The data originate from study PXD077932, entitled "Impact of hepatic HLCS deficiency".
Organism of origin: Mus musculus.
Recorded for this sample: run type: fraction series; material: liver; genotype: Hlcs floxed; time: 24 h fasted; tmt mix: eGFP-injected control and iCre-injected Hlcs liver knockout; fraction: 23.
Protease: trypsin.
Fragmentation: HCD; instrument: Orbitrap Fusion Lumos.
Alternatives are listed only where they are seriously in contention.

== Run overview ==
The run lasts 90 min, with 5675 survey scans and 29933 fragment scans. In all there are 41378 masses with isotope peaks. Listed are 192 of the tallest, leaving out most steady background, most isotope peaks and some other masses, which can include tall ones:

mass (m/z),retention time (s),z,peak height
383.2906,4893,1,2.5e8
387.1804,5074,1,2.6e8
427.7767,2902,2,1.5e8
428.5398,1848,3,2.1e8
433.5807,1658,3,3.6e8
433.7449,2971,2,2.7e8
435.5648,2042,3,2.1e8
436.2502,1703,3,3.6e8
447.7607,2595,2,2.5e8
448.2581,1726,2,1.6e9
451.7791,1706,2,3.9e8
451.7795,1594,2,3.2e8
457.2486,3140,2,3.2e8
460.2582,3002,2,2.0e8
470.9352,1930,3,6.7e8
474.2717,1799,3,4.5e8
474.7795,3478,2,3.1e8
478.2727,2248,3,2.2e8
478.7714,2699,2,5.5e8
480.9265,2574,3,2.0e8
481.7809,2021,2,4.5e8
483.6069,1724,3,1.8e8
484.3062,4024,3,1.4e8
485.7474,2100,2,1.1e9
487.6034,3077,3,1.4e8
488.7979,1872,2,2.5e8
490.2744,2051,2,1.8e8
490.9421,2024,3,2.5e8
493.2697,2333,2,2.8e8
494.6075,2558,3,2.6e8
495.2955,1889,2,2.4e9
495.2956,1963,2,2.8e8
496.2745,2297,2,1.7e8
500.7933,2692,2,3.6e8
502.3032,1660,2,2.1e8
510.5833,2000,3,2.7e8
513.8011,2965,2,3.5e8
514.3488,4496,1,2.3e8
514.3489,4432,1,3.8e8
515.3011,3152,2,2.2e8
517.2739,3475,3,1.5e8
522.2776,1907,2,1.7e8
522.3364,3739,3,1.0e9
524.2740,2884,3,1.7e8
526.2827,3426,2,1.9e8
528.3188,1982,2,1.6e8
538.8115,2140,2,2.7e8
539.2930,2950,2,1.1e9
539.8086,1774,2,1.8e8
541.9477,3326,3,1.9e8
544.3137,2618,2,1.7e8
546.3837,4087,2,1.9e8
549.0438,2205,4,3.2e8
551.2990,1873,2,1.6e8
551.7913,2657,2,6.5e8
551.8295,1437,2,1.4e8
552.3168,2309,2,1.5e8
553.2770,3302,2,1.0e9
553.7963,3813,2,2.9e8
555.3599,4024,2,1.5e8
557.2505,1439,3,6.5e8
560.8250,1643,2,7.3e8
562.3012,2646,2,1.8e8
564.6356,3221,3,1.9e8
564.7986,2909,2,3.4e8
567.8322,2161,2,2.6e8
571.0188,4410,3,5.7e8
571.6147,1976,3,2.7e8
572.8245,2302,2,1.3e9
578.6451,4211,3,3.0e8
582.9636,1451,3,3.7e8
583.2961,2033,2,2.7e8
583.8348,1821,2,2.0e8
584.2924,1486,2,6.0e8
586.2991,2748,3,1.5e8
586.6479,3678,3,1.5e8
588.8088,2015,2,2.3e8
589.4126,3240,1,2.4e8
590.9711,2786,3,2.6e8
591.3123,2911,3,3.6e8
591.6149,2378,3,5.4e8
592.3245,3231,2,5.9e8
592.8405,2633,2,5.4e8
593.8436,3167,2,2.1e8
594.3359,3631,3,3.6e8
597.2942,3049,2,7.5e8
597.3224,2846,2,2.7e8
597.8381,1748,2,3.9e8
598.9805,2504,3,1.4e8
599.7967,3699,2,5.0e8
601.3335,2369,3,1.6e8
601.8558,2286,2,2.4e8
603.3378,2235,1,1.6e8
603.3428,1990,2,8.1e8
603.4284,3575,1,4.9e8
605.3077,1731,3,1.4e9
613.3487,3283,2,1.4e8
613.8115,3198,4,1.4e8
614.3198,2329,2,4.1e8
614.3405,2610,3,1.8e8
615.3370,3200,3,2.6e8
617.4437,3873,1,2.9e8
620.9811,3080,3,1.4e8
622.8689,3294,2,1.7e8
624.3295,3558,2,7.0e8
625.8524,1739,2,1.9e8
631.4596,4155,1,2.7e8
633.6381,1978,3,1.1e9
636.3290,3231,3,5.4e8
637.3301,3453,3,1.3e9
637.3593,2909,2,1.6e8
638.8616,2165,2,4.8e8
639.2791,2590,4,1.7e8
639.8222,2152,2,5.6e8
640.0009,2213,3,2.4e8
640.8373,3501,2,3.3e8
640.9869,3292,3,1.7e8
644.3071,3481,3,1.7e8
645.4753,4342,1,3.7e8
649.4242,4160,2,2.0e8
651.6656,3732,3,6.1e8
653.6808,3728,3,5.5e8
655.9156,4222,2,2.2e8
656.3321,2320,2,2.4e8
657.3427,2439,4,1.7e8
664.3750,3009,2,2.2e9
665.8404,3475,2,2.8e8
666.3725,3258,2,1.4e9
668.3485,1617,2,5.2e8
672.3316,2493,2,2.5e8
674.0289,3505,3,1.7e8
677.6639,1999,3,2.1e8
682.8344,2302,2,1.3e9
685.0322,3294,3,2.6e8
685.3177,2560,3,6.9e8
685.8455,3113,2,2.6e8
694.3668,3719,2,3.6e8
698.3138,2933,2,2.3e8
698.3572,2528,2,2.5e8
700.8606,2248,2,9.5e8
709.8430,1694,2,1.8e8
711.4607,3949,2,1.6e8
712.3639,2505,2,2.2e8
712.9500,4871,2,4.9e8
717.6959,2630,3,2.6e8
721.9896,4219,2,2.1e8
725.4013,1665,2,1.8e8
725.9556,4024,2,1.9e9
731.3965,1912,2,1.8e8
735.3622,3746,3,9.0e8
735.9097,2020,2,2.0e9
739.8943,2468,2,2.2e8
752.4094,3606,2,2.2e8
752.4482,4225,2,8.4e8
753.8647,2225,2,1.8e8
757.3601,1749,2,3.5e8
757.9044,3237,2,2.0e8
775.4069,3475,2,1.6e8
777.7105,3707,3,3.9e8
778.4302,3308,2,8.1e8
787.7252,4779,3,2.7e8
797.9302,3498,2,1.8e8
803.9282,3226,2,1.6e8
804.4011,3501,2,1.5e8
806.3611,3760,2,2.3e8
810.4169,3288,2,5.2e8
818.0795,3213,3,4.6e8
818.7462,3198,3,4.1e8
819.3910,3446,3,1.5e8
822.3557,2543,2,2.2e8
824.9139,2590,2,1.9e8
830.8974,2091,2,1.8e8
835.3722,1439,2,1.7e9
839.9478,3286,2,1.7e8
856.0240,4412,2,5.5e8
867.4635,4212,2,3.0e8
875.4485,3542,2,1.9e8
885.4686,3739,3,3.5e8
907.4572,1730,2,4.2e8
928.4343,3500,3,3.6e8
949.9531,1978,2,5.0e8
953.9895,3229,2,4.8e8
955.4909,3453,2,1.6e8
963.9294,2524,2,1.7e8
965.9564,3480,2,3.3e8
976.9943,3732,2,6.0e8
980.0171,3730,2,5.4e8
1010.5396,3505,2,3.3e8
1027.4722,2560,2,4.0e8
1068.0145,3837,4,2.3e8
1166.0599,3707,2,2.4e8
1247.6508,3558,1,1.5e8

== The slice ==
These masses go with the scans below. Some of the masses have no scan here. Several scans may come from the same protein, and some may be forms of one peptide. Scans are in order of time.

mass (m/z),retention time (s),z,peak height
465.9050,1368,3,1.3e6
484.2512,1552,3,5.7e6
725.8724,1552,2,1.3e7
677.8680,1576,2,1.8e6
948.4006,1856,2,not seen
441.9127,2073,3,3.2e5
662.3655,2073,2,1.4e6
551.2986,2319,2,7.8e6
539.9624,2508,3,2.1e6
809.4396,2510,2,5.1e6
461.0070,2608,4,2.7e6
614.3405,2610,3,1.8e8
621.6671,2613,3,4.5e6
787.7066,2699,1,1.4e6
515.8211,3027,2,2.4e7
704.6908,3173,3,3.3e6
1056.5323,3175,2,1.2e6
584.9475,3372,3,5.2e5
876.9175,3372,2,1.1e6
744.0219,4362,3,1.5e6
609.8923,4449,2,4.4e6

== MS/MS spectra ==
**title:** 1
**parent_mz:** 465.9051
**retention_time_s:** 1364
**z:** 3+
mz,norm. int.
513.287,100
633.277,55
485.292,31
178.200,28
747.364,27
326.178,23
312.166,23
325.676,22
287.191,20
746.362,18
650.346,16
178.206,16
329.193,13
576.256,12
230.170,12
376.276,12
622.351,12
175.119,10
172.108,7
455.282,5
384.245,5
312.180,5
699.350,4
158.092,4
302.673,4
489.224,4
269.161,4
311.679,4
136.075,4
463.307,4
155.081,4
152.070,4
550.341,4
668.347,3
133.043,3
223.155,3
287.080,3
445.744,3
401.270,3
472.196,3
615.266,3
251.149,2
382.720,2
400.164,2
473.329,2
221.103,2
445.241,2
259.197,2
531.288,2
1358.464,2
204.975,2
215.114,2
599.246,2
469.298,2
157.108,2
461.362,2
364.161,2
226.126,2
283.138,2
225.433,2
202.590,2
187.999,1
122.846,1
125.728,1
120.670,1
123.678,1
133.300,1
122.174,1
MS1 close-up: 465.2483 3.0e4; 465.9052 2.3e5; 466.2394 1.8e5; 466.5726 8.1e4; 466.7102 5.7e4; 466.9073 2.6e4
Identified fragments:
- y1, 175.119
- y3, 329.193
- y4, 489.224
- y5, 576.256
- y6, 633.277
- y7, 746.362
- b1, 287.191
- b2, 384.245
- b3, 513.287
- b4, 650.346
- b4^2, 325.676
- y1-H2O, 157.108
- y1-NH3, 158.092
- y2-NH3, 215.114
- y3-NH3, 312.166
- y4-NH3, 472.196
- y6-H2O, 615.266
- b7-H2O^2, 445.241
- a1, 259.197
- a3, 485.292
- a4, 622.351
- int PG, 155.081
- int HL-CO, 223.155
- int HL, 251.149
- int PEH, 364.161
- Imm-C(cam), 133.043
- tag ion, 230.170
Top hit: [TMT6plex]-GPEHLGSC[Carbamidomethyl]PGR
Probability: 0.99
From: Transferrin receptor protein 2 (Tfr2, Q9JKX3)

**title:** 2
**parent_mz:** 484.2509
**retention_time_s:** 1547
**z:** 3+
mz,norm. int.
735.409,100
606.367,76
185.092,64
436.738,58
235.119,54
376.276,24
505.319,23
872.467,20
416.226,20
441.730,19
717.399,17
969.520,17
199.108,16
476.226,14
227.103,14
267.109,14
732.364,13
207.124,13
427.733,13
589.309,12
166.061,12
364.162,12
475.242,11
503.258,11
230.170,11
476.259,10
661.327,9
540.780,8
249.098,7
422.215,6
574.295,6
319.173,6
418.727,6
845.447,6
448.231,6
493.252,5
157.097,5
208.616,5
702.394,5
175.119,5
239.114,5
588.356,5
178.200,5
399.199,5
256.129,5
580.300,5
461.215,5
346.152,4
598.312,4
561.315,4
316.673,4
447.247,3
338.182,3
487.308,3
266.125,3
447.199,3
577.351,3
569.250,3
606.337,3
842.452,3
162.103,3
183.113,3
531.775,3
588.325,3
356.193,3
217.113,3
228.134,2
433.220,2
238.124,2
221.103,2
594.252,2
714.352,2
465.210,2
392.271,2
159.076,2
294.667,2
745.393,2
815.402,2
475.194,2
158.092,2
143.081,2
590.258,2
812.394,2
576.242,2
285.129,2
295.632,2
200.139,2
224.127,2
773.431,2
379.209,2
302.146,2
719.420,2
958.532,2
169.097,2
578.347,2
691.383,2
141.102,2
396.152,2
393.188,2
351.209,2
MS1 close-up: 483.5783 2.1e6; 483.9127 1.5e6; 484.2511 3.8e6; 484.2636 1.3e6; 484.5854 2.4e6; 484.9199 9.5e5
Identified fragments:
- y1, 376.276
- y2, 505.319
- y3, 606.367
- y4, 735.409
- y5, 872.467
- y5^2, 436.738
- y6, 969.520
- y8^2, 598.312
- b2, 185.092
- b3, 256.129
- y2-H2O, 487.308
- y3-H2O, 588.356
- y4-H2O, 717.399
- y5-H2O^2, 427.733
- y6-H2O^2, 476.259
- y7-H2O^2, 540.780
- y8-H2O^2, 589.309
- a2, 157.097
- a3, 228.134
- int AP-CO, 141.102
- int AA, 143.081
- int AP, 169.097
- int PE-CO, 199.108
- int PH-CO, 207.124
- int PE, 227.103
- int PH, 235.119
- int HE-CO, 239.114
- int HE-H2O, 249.098
- int HE, 267.109
- int EPH-H2O, 346.152
- int EPH, 364.162
- int PEPH, 461.215
- int PHET, 465.210
- int PEPHE, 590.258
- int PHETE, 594.252
- tag ion, 230.170
Top hit: [Acetyl]-AAAPEPHETEK[TMT6plex]
Probability: 0.99
From: Cytochrome c oxidase assembly protein COX20, mitochondrial (Cox20, Q9D7J4)

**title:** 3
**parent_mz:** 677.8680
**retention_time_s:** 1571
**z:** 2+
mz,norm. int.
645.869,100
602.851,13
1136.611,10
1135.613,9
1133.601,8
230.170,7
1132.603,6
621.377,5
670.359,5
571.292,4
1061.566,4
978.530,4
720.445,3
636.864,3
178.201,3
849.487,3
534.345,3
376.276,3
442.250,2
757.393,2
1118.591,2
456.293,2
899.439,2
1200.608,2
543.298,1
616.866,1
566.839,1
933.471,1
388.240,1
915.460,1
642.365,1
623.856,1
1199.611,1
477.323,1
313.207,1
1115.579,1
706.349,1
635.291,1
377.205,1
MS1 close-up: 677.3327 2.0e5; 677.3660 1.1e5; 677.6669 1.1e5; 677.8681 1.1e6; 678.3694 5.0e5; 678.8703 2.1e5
Identified fragments:
- y1, 376.276
- y2, 477.323
- y3, 534.345
- y4, 621.377
- y5, 720.445
- y6, 849.487
- y7, 978.530
- b1, 377.205
- b3, 635.291
- b2-CH4SO, 442.250
- b3-CH4SO, 571.292
- b4-CH4SO, 670.359
- b5-CH4SO, 757.393
- b7-CH4SO, 915.460
- p-CH4SO^2, 645.869
- tag ion, 230.170
Top hit: [TMT6plex]-M[Oxidation]EEVSGTK[TMT6plex]
Probability: 0.90
From: Insulin receptor (Insr, P15208)

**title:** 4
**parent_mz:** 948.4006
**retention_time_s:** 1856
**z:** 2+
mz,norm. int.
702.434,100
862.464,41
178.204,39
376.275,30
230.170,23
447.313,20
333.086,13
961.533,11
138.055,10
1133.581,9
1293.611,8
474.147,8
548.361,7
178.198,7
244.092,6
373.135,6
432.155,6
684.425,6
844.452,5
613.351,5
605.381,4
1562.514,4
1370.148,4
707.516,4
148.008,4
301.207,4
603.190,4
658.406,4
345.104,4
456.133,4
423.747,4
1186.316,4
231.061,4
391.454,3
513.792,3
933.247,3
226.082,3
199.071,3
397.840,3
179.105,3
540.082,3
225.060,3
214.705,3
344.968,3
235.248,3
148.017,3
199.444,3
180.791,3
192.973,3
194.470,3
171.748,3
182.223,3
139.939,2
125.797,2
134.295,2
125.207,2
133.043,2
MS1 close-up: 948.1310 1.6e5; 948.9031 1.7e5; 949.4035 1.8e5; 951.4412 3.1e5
Identified fragments:
- y1, 376.275
- y2, 447.313
- y3, 548.361
- y4, 605.381
- y5, 702.434
- y6, 862.464
- y7, 961.533
- y9, 1133.581
- y10, 1293.611
- b2, 231.061
- b3, 345.104
- b4, 474.147
- b5, 603.190
- y5-H2O, 684.425
- y6-H2O, 844.452
- b4-H2O, 456.133
- int NE-H2O, 226.082
- int NE, 244.092
- int C[Carbamidomethyl]GD, 333.086
- int NEE, 373.135
- int C[Carbamidomethyl]GDV, 432.155
- Imm-C(cam), 133.043
- tag ion, 230.170
Top hit: DDNEEC[Carbamidomethyl]GDVC[Carbamidomethyl]PGTAK[TMT6plex]
Probability: 0.99
From: Insulin receptor (Insr, P15208)

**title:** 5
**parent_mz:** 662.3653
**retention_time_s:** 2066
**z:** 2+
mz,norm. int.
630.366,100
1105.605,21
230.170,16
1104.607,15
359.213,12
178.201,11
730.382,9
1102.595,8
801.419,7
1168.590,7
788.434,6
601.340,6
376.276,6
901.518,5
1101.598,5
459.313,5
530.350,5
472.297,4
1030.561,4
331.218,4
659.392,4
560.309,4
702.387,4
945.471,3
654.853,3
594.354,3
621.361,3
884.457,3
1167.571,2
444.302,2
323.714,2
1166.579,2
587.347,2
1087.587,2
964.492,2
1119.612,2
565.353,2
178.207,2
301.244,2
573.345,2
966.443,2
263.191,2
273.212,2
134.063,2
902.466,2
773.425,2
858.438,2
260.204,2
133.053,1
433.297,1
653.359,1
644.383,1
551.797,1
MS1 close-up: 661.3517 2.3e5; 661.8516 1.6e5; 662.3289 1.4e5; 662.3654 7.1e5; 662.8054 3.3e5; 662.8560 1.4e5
Identified fragments:
- y1, 376.276
- y3, 594.354
- b1, 359.213
- b2, 472.297
- b3, 601.340
- b4, 730.382
- b5, 801.419
- y2-CH4SO, 459.313
- y3-CH4SO, 530.350
- y4-CH4SO, 659.392
- y5-CH4SO, 788.434
- y6-CH4SO, 901.518
- b6-CH4SO, 884.457
- a1, 331.218
- a2, 444.302
- a3, 573.345
- a4, 702.387
- a5, 773.425
- p-CH4SO^2, 630.366
- p-H2O^2, 653.359
- tag ion, 230.170
Top hit: [TMT6plex]-EIEEAM[Oxidation]K[TMT6plex]
Probability: 0.99
From: Serine and arginine-rich splicing factor 11 (Srsf11, E9Q6E5)

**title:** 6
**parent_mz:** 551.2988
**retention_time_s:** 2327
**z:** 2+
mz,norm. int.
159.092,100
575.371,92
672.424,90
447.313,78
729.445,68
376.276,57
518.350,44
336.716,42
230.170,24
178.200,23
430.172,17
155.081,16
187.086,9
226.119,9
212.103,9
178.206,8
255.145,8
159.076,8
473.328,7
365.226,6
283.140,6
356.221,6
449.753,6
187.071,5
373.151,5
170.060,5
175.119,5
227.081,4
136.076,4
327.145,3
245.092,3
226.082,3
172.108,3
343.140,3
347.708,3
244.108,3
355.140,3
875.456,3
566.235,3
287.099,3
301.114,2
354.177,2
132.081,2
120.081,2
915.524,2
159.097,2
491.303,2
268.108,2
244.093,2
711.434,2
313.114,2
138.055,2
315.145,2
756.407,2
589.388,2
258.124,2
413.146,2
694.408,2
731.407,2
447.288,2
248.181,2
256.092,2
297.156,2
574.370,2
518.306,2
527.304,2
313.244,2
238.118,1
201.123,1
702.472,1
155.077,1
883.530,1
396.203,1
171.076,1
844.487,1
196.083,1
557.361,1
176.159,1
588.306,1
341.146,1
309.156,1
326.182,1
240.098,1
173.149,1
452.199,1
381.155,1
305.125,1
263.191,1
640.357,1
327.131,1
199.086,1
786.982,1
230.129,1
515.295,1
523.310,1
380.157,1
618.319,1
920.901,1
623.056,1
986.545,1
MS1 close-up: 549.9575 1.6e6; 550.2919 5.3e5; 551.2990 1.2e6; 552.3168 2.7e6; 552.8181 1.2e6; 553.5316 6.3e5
Identified fragments:
- y1, 376.276
- y2, 447.313
- y3, 518.350
- y4, 575.371
- y5, 672.424
- y5^2, 336.716
- y6, 729.445
- y6^2, 365.226
- y7, 915.524
- b2, 187.071
- b3, 373.151
- b4, 430.172
- y4-H2O, 557.361
- y7-NH3^2, 449.753
- b3-H2O, 355.140
- b6-H2O, 566.235
- a2, 159.076
- int GP, 155.081
- int GPG, 212.103
- int PGA, 226.119
- int AW-CO, 230.129
- int WG, 244.108
- int AW, 258.124
- int GPGA, 283.140
- int PGAA, 297.156
- int AWG, 315.145
- Imm-W, 159.092
- tag ion, 230.170
Top hit: DAWGPGAAK[TMT6plex]
Probability: 0.99
From: Transferrin receptor protein 2 (Tfr2, Q9JKX3)

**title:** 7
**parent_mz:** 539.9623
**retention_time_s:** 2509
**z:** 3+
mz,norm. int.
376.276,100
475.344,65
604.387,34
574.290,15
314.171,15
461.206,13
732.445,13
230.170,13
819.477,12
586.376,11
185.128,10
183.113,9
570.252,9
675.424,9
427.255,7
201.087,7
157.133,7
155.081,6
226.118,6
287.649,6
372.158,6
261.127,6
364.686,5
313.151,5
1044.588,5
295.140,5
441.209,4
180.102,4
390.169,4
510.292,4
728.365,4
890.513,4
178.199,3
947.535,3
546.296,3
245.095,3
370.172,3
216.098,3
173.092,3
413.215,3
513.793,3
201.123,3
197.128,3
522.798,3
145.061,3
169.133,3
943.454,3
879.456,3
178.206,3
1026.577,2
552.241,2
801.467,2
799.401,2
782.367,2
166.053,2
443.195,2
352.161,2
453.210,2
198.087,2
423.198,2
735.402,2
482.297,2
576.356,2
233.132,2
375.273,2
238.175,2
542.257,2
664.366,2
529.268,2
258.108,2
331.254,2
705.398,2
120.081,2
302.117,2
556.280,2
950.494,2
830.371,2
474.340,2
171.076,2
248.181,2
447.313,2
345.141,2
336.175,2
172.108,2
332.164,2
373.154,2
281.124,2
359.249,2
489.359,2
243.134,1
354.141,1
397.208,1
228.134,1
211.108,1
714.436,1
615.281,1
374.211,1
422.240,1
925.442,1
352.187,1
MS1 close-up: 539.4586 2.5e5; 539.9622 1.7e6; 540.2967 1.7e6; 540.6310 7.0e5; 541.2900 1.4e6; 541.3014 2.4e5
Identified fragments:
- y1, 376.276
- y2, 475.344
- y2^2, 238.175
- y3, 604.387
- y4, 675.424
- y5, 732.445
- y6, 819.477
- y7, 890.513
- y8, 947.535
- y9, 1044.588
- y9^2, 522.798
- b2, 185.128
- b3, 314.171
- b4, 427.255
- b5, 574.290
- b7, 728.365
- b8, 799.401
- b10, 943.454
- y1-NH3, 359.249
- y3-H2O, 586.376
- y5-H2O, 714.436
- y6-H2O, 801.467
- y9-H2O, 1026.577
- y9-H2O^2, 513.793
- b5-CH4SO, 510.292
- b5-H2O, 556.280
- b7-CH4SO, 664.366
- b8-CH4SO, 735.402
- b10-CH4SO, 879.456
- b10-H2O, 925.442
- b11-CH4SO, 950.494
- a2, 157.133
- a5, 546.296
- int SG, 145.061
- int PG, 155.081
- int AE-CO, 173.092
- int GAS-H2O, 198.087
- int AE, 201.087
- int GAS, 216.098
- int PGA, 226.118
- int LM[Oxidation]-CO, 233.132
- int EL, 243.134
- int M[Oxidation]P, 245.095
- int GAE, 258.108
- int LM[Oxidation], 261.127
- int M[Oxidation]PG, 302.117
- int PGAS, 313.151
- int SGAE, 345.141
- int PGASG, 370.172
- int ELM[Oxidation]-H2O, 372.158
- int M[Oxidation]PGA, 373.154
- int ELM[Oxidation], 390.169
- int PGASGA, 441.209
- int AELM[Oxidation], 461.206
- tag ion, 230.170
Top hit: IAELM[Oxidation]PGASGAEVK[TMT6plex]
Probability: 0.99
From: 26S proteasome regulatory subunit 8 (Psmc5, P62196)

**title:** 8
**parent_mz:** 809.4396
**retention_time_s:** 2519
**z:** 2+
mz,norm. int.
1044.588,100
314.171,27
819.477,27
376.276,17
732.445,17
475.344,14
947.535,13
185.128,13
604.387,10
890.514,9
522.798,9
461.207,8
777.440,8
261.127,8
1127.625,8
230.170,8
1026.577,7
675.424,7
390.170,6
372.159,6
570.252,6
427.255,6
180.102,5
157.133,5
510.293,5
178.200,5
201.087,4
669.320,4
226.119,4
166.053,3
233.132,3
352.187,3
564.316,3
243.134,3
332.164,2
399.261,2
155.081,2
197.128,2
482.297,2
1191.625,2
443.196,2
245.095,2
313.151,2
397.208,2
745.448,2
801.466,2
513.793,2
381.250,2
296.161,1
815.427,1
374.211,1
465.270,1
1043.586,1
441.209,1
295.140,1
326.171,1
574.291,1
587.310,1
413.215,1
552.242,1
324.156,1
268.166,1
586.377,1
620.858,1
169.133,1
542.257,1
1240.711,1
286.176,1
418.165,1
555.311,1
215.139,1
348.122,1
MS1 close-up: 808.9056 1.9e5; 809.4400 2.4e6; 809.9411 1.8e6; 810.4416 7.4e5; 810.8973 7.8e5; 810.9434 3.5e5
The same neutral mass as scan 7, in a different charge state and at about the same time. The peaks in common include scan 7's y3, y4, y5, y6, y7, y8, y9 and y9^2.
Identified fragments:
- y1, 376.276
- y2, 475.344
- y3, 604.387
- y4, 675.424
- y5, 732.445
- y6, 819.477
- y7, 890.514
- y8, 947.535
- y9, 1044.588
- y9^2, 522.798
- y10, 1191.625
- b2, 185.128
- b3, 314.171
- b4, 427.255
- b5, 574.291
- y3-H2O, 586.377
- y6-H2O, 801.466
- y8-H2O^2, 465.270
- y9-H2O, 1026.577
- y9-H2O^2, 513.793
- y10-CH4SO, 1127.625
- y10-H2O^2, 587.310
- y11-CH4SO, 1240.711
- b3-H2O, 296.161
- b5-CH4SO, 510.293
- a2, 157.133
- a3, 286.176
- a4, 399.261
- p-CH4SO^2, 777.440
- int PG, 155.081
- int AE, 201.087
- int EL-CO, 215.139
- int PGA, 226.119
- int LM[Oxidation]-CO, 233.132
- int EL, 243.134
- int M[Oxidation]P, 245.095
- int LM[Oxidation], 261.127
- int PGAS, 313.151
- int ELM[Oxidation]-H2O, 372.159
- int ELM[Oxidation], 390.170
- int PGASGA, 441.209
- int AELM[Oxidation], 461.207
- tag ion, 230.170
Top hit: IAELM[Oxidation]PGASGAEVK[TMT6plex]
Probability: 0.99
From: 26S proteasome regulatory subunit 8 (Psmc5, P62196)

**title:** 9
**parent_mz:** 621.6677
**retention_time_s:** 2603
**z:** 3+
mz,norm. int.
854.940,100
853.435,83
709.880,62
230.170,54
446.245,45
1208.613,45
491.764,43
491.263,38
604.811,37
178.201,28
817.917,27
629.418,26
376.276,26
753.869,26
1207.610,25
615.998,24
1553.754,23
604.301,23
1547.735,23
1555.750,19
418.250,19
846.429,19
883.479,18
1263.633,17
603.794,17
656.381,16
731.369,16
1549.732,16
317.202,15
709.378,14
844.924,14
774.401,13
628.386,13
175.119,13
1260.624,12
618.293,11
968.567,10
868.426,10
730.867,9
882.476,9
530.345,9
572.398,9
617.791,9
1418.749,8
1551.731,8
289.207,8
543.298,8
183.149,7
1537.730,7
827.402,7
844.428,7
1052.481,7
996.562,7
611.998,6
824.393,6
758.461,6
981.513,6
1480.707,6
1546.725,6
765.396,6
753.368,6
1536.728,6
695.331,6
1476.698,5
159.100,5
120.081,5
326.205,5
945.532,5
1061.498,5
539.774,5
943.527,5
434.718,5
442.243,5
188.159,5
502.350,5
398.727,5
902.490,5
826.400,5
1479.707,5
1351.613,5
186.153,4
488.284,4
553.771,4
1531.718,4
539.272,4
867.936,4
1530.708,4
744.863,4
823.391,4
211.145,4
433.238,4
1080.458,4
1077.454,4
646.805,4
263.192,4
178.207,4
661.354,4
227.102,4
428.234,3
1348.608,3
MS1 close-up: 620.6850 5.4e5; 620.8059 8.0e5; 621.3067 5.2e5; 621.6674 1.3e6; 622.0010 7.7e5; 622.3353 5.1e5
Identified fragments:
- y1, 376.276
- y3, 572.398
- y4, 629.418
- y7, 981.513
- y7^2, 491.263
- y9, 1207.610
- y11^2, 709.378
- b1, 317.202
- b2, 446.245
- b3, 543.298
- b4, 656.381
- b6, 882.476
- b2-H2O, 428.234
- a1, 289.207
- a2, 418.250
- a4, 628.386
- p-NH3^3, 615.998
- tag ion, 230.170
- y7^2 M+1, 491.764
Top hit: [TMT6plex]-SEPIPESNEGPVK[TMT6plex] + a sodium ion in place of a proton (+21.982 Da) (site open)
Probability: 0.90
From: Protein disulfide-isomerase A3 (Pdia3, P27773)

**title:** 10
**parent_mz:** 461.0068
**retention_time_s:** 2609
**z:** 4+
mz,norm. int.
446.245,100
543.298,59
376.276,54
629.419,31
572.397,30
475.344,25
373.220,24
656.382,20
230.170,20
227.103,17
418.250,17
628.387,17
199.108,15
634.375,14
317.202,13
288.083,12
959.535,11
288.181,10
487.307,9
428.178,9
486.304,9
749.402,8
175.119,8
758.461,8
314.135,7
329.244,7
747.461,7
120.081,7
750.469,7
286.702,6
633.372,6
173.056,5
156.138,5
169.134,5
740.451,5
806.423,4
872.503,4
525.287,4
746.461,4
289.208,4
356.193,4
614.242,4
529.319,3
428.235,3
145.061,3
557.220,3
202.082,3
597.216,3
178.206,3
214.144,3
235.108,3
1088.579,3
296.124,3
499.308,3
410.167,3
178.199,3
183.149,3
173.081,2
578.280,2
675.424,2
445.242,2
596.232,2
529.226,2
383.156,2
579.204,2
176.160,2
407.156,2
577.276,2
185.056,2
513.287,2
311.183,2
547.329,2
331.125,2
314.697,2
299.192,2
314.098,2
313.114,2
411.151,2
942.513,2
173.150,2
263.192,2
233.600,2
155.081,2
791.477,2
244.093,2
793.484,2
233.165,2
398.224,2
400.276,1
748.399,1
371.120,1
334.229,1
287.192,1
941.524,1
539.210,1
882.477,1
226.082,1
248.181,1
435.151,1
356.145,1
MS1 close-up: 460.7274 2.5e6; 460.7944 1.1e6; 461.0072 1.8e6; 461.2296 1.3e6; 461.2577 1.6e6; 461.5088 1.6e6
Compared with scan 9, the neutral mass is about 21.98 Da lighter. Shared peaks include that scan's b1, b2, b3, b4, b6, y1, y3 and y4. Shifted by that mass: scan 9's y7 to 959.535.
Identified fragments:
- y1, 376.276
- y2, 475.344
- y3, 572.397
- y3^2, 286.702
- y4, 629.419
- y5, 758.461
- y6, 872.503
- y7, 959.535
- y8, 1088.579
- b1, 317.202
- b2, 446.245
- b3, 543.298
- b4, 656.382
- b6, 882.477
- y5-H2O, 740.451
- y7-H2O, 941.524
- y7-NH3, 942.513
- b2-H2O, 428.235
- b3-H2O, 525.287
- a1, 289.208
- a2, 418.250
- a4, 628.387
- int GP, 155.081
- int EP-CO, 199.108
- int SN, 202.082
- int NE-H2O, 226.082
- int EP, 227.103
- int NE, 244.093
- int PES-H2O, 296.124
- int ESN-H2O, 313.114
- int PES, 314.135
- int ESN, 331.125
- int PESN, 428.178
- int PESNE, 557.220
- int PESNEG, 614.242
- tag ion, 230.170
Top hit: [TMT6plex]-SEPIPESNEGPVK[TMT6plex]
Probability: 0.99
From: Protein disulfide-isomerase A3 (Pdia3, P27773)

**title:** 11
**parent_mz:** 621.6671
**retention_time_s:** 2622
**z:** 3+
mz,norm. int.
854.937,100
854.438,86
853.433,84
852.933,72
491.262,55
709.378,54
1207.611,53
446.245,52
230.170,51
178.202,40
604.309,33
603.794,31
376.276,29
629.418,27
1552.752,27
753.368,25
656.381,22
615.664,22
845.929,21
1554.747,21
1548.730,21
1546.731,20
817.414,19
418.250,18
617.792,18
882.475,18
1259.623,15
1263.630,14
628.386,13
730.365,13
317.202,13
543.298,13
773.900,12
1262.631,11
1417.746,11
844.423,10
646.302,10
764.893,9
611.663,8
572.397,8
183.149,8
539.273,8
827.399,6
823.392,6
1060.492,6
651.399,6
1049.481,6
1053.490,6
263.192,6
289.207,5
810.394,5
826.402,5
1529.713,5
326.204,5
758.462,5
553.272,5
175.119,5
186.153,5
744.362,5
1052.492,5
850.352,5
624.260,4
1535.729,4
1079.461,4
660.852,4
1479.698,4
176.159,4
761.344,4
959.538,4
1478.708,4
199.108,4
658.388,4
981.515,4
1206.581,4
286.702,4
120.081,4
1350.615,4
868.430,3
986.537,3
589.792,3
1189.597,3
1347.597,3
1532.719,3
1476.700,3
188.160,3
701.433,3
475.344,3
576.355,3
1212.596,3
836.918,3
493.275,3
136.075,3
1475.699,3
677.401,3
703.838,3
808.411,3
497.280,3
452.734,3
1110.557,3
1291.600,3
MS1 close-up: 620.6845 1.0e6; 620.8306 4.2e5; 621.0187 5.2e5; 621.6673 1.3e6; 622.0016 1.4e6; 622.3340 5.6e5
Identified fragments: -
Top hit: unidentified

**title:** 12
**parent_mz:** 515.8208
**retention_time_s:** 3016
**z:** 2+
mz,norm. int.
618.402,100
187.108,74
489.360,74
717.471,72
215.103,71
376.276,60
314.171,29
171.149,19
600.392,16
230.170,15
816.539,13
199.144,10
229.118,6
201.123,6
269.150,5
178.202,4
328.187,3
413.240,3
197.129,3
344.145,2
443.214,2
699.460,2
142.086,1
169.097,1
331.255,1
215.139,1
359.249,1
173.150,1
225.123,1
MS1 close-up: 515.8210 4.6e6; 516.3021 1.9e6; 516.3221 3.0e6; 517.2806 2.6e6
Identified fragments:
- y1, 376.276
- y2, 489.360
- y3, 618.402
- y4, 717.471
- y5, 816.539
- b2, 215.103
- b3, 314.171
- b4, 413.240
- y1-NH3, 359.249
- y3-H2O, 600.392
- y4-H2O, 699.460
- a2, 187.108
- int VV-CO, 171.149
- int VV, 199.144
- int VE-CO, 201.123
- int VE, 229.118
- int VVE, 328.187
- tag ion, 230.170
Top hit: DVVVELK[TMT6plex]
Probability: 0.99
From: U6 snRNA-associated Sm-like protein LSm2 (Lsm2, O35900)

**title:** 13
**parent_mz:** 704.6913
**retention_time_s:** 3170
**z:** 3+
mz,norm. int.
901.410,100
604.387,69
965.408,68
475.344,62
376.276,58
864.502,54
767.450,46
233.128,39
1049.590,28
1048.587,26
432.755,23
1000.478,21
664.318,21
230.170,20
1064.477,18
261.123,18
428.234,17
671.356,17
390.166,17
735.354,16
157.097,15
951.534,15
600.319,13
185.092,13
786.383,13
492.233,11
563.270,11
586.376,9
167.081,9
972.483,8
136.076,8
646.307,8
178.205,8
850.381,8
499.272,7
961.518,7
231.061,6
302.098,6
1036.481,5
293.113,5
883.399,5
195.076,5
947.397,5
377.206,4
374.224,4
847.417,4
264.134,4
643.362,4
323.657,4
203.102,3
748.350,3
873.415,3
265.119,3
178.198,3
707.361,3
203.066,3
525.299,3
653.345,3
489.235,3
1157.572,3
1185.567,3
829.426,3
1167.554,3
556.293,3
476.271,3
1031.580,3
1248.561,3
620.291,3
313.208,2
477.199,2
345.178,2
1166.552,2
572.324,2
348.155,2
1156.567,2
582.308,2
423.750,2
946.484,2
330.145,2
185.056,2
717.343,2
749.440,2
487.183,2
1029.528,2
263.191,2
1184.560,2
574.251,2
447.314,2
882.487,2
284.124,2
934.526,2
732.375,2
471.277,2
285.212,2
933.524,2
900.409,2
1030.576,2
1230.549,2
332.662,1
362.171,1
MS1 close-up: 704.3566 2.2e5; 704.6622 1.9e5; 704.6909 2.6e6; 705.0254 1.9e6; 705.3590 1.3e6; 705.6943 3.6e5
Identified fragments:
- y1, 376.276
- y2, 475.344
- y3, 604.387
- y4, 767.450
- y5, 864.502
- y5^2, 432.755
- y6, 951.534
- y6^2, 476.271
- y7, 1048.587
- b1, 377.206
- b2, 492.233
- b3, 563.270
- b4, 664.318
- b5, 735.354
- b6, 850.381
- b7, 965.408
- b8, 1064.477
- b10, 1248.561
- y3-H2O, 586.376
- y4-H2O, 749.440
- y5-H2O^2, 423.750
- y6-H2O, 933.524
- y7-H2O, 1030.576
- b2-CH4SO, 428.234
- b3-CH4SO, 499.272
- b4-CH4SO, 600.319
- b4-H2O, 646.307
- b5-CH4SO, 671.356
- b5-H2O, 717.343
- b6-CH4SO, 786.383
- b7-CH4SO, 901.410
- b7-H2O, 947.397
- b8-CH4SO, 1000.478
- b10-CH4SO, 1184.560
- b10-H2O, 1230.549
- a5, 707.361
- a8, 1036.481
- int PS-CO, 157.097
- int PS-H2O, 167.081
- int PS, 185.092
- int N[Deamidated]D-CO, 203.066
- int N[Deamidated]D, 231.061
- int PY-CO, 233.128
- int PY, 261.123
- int YE-CO, 265.119
- int YE, 293.113
- int AN[Deamidated]D, 302.098
- int SPY-H2O, 330.145
- int SPY, 348.155
- int PYE, 390.166
- int SPYE, 477.199
- int PYEV, 489.235
- int PSPYE, 574.251
- Imm-Y, 136.076
- tag ion, 230.170
- y6-H2O M+1, 934.526
- y7 M+1, 1049.590
Top hit: [TMT6plex]-M[Oxidation]DATAN[Deamidated]DVPSPYEVK[TMT6plex]
Probability: 0.99
From: Protein disulfide-isomerase A3 (Pdia3, P27773)

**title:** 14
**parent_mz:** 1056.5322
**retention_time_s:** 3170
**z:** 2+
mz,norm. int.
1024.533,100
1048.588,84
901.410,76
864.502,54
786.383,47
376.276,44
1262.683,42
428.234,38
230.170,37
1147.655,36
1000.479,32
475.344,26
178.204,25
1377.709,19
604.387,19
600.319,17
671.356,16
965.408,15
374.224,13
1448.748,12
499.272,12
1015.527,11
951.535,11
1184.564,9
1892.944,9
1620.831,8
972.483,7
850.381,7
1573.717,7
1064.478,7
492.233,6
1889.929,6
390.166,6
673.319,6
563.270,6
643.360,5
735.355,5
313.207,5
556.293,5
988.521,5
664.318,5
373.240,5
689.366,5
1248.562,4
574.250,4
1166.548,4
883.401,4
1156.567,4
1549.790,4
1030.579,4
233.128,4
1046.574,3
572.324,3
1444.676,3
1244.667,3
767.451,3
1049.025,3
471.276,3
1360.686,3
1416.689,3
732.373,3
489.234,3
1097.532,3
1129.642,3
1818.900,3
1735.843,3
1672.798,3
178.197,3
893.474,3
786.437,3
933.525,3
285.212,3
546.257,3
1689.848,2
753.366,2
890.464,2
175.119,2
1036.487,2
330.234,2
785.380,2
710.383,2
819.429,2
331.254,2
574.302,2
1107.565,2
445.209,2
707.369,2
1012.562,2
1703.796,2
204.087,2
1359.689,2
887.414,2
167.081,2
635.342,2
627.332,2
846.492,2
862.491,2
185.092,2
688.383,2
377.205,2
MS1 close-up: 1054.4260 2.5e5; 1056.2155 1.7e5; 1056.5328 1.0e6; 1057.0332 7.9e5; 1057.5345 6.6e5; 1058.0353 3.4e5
The same neutral mass as scan 13, at another charge and at about the same time. Shared peaks include scan 13's b10, y1, y2, y3, y4, y5, y6 and y7.
Identified fragments:
- y1, 376.276
- y2, 475.344
- y3, 604.387
- y4, 767.451
- y5, 864.502
- y6, 951.535
- y7, 1048.588
- y8, 1147.655
- y9, 1262.683
- y10, 1377.709
- y11, 1448.748
- y12, 1549.790
- y13, 1620.831
- b1, 377.205
- b2, 492.233
- b3, 563.270
- b4, 664.318
- b5, 735.355
- b6, 850.381
- b7, 965.408
- b8, 1064.478
- b10, 1248.562
- y5-H2O, 846.492
- y6-H2O, 933.525
- y7-H2O, 1030.579
- y8-H2O, 1129.642
- y9-H2O, 1244.667
- y10-H2O, 1359.689
- y10-NH3, 1360.686
- b2-CH4SO, 428.234
- b3-CH4SO, 499.272
- b4-CH4SO, 600.319
- b5-CH4SO, 671.356
- b6-CH4SO, 786.383
- b7-CH4SO, 901.410
- b8-CH4SO, 1000.479
- b9-CH4SO, 1097.532
- b10-CH4SO, 1184.564
- b12-CH4SO, 1444.676
- b13-CH4SO, 1573.717
- b14-CH4SO, 1672.798
- a8, 1036.487
- p-CH4SO^2, 1024.533
- int PS-H2O, 167.081
- int PS, 185.092
- int PYE, 390.166
- int PSPY, 445.209
- int PYEV, 489.234
- int PSPYE, 574.250
- int PSPYEV, 673.319
- tag ion, 230.170
Top hit: [TMT6plex]-M[Oxidation]DATAN[Deamidated]DVPSPYEVK[TMT6plex]
Probability: 0.99
From: Protein disulfide-isomerase A3 (Pdia3, P27773)

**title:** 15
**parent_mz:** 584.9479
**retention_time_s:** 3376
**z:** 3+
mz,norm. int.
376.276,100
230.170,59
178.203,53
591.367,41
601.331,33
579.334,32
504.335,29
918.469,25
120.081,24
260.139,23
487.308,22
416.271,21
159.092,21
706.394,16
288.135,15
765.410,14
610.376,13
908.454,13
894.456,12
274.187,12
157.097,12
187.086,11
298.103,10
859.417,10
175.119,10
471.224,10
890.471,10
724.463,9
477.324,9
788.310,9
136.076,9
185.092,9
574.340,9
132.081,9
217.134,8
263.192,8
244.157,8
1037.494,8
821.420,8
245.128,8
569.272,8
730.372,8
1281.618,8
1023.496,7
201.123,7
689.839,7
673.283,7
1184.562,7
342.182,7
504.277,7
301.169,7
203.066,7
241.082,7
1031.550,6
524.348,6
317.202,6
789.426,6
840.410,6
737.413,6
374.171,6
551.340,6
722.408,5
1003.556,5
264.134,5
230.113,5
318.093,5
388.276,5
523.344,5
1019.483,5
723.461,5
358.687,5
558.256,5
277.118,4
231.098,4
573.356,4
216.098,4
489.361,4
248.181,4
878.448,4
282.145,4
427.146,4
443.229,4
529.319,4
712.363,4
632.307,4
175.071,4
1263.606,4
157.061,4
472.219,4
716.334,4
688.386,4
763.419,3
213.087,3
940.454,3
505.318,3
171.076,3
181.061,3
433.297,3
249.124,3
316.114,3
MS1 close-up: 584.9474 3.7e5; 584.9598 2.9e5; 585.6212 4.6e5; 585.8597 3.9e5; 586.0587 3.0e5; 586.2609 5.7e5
Identified fragments:
- y1, 376.276
- y2, 504.335
- y3, 591.367
- y4, 706.394
- y5, 821.420
- y6, 908.454
- y7, 1037.494
- y8, 1184.562
- y9, 1281.618
- y10^2, 689.839
- b2, 288.135
- b4, 472.219
- b5, 569.272
- b6, 716.334
- y2-NH3, 487.308
- y2-NH3^2, 244.157
- y3-H2O, 573.356
- y3-NH3, 574.340
- y4-H2O, 688.386
- y7-H2O, 1019.483
- y9-H2O, 1263.606
- y9-H2O^2, 632.307
- a2, 260.139
- int SPP-H2O, 264.134
- int SPP, 282.145
- int SDD, 318.093
- int PPF, 342.182
- int PFE, 374.171
- int PPFE, 471.224
- int PPFES, 558.256
- int PPFESD, 673.283
- Imm-F, 120.081
- Imm-W, 159.092
- tag ion, 230.170
Top hit: TWSPPFESDDSQK[TMT6plex]
Probability: 0.99
From: Insulin receptor (Insr, P15208)

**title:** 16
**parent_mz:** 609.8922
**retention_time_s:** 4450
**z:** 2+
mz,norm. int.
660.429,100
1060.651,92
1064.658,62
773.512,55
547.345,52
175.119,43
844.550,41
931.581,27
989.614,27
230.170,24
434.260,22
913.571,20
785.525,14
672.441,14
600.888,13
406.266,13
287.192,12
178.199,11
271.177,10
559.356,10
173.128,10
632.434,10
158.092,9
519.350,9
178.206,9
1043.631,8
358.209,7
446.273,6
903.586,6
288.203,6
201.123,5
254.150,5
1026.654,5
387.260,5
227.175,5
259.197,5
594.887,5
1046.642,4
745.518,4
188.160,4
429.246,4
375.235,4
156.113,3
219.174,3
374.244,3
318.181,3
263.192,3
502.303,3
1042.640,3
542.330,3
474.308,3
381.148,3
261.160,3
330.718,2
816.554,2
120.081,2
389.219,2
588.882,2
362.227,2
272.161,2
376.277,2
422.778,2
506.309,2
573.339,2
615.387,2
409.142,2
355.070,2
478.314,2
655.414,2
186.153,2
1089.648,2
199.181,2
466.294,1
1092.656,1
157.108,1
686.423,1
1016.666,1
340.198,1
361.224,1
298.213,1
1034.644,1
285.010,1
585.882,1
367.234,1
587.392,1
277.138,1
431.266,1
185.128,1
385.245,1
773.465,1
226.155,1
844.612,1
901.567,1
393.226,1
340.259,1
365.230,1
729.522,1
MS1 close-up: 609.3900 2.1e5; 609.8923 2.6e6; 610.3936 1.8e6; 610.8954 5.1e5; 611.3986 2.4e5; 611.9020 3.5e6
Identified fragments:
- y1, 175.119
- y2, 288.203
- y3, 375.235
- y4, 446.273
- y5, 559.356
- y6, 672.441
- y7, 785.525
- b1, 287.192
- b2, 434.260
- b3, 547.345
- b4, 660.429
- b5, 773.512
- b6, 844.550
- b7, 931.581
- y1-H2O, 157.108
- y1-NH3, 158.092
- y2-NH3, 271.177
- y3-NH3, 358.209
- y4-NH3, 429.246
- y5-NH3, 542.330
- y6-NH3, 655.414
- b7-H2O, 913.571
- b8-H2O, 1026.654
- a1, 259.197
- a2, 406.266
- a3, 519.350
- a4, 632.434
- a5, 745.518
- a6, 816.554
- a7, 903.586
- p-H2O^2, 600.888
- int SL-CO, 173.128
- int LA, 185.128
- int IL-CO, 199.181
- int SL, 201.123
- int IL, 227.175
- int LAS-H2O, 254.150
- int FI, 261.160
- int LAS, 272.161
- int LLA, 298.213
- int ILL, 340.259
- int FIL, 374.244
- int LLAS, 385.245
- Imm-F, 120.081
- tag ion, 230.170
Top hit: [TMT6plex]-GFILLASLR
Probability: 0.75

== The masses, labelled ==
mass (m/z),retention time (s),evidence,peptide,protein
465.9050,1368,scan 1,[TMT6plex]-GPEHLGSC[Carbamidomethyl]PGR,Tfr2
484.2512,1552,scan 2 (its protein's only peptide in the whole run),[Acetyl]-AAAPEPHETEK[TMT6plex],Cox20 (rests on one peptide)
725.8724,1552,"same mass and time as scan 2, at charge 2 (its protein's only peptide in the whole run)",[Acetyl]-AAAPEPHETEK[TMT6plex],Cox20 (rests on one peptide)
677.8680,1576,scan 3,[TMT6plex]-M[Oxidation]EEVSGTK[TMT6plex],Insr
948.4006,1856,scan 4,DDNEEC[Carbamidomethyl]GDVC[Carbamidomethyl]PGTAK[TMT6plex],Insr
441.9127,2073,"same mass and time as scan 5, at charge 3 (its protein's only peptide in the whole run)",[TMT6plex]-EIEEAM[Oxidation]K[TMT6plex],Srsf11 (rests on one peptide)
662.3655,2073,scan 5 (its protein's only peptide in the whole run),[TMT6plex]-EIEEAM[Oxidation]K[TMT6plex],Srsf11 (rests on one peptide)
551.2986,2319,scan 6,DAWGPGAAK[TMT6plex],Tfr2
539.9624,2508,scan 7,IAELM[Oxidation]PGASGAEVK[TMT6plex],Psmc5
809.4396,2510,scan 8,IAELM[Oxidation]PGASGAEVK[TMT6plex],Psmc5
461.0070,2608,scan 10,[TMT6plex]-SEPIPESNEGPVK[TMT6plex],Pdia3
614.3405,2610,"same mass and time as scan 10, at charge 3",[TMT6plex]-SEPIPESNEGPVK[TMT6plex],Pdia3
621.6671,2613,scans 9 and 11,"[TMT6plex]-SEPIPESNEGPVK[TMT6plex] and a sodium ion in place of a proton (+21.982 Da), position not fixed by the fragments",Pdia3
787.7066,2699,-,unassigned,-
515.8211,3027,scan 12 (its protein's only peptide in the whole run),DVVVELK[TMT6plex],Lsm2 (rests on one peptide)
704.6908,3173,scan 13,[TMT6plex]-M[Oxidation]DATAN[Deamidated]DVPSPYEVK[TMT6plex],Pdia3
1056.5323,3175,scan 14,[TMT6plex]-M[Oxidation]DATAN[Deamidated]DVPSPYEVK[TMT6plex],Pdia3
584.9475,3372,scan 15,TWSPPFESDDSQK[TMT6plex],Insr
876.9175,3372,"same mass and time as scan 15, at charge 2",TWSPPFESDDSQK[TMT6plex],Insr
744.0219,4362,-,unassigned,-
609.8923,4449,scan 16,[TMT6plex]-GFILLASLR (uncertain),-

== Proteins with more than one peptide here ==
- Scans 1 and 6: 2 peptides of Transferrin receptor protein 2 (Tfr2, Q9JKX3). These scans cover residues 56-66 and 429-437 of its 798 residues.
- Scans 3, 4 and 15: 3 peptides of Insulin receptor (Insr, P15208). These scans cover residues 177-191, 469-476 and 686-698 of its 1372 residues.
- Scans 9, 10, 13 and 14: 2 peptides of Protein disulfide-isomerase A3 (Pdia3, P27773). These scans cover residues 367-379 and 434-448 of its 505 residues.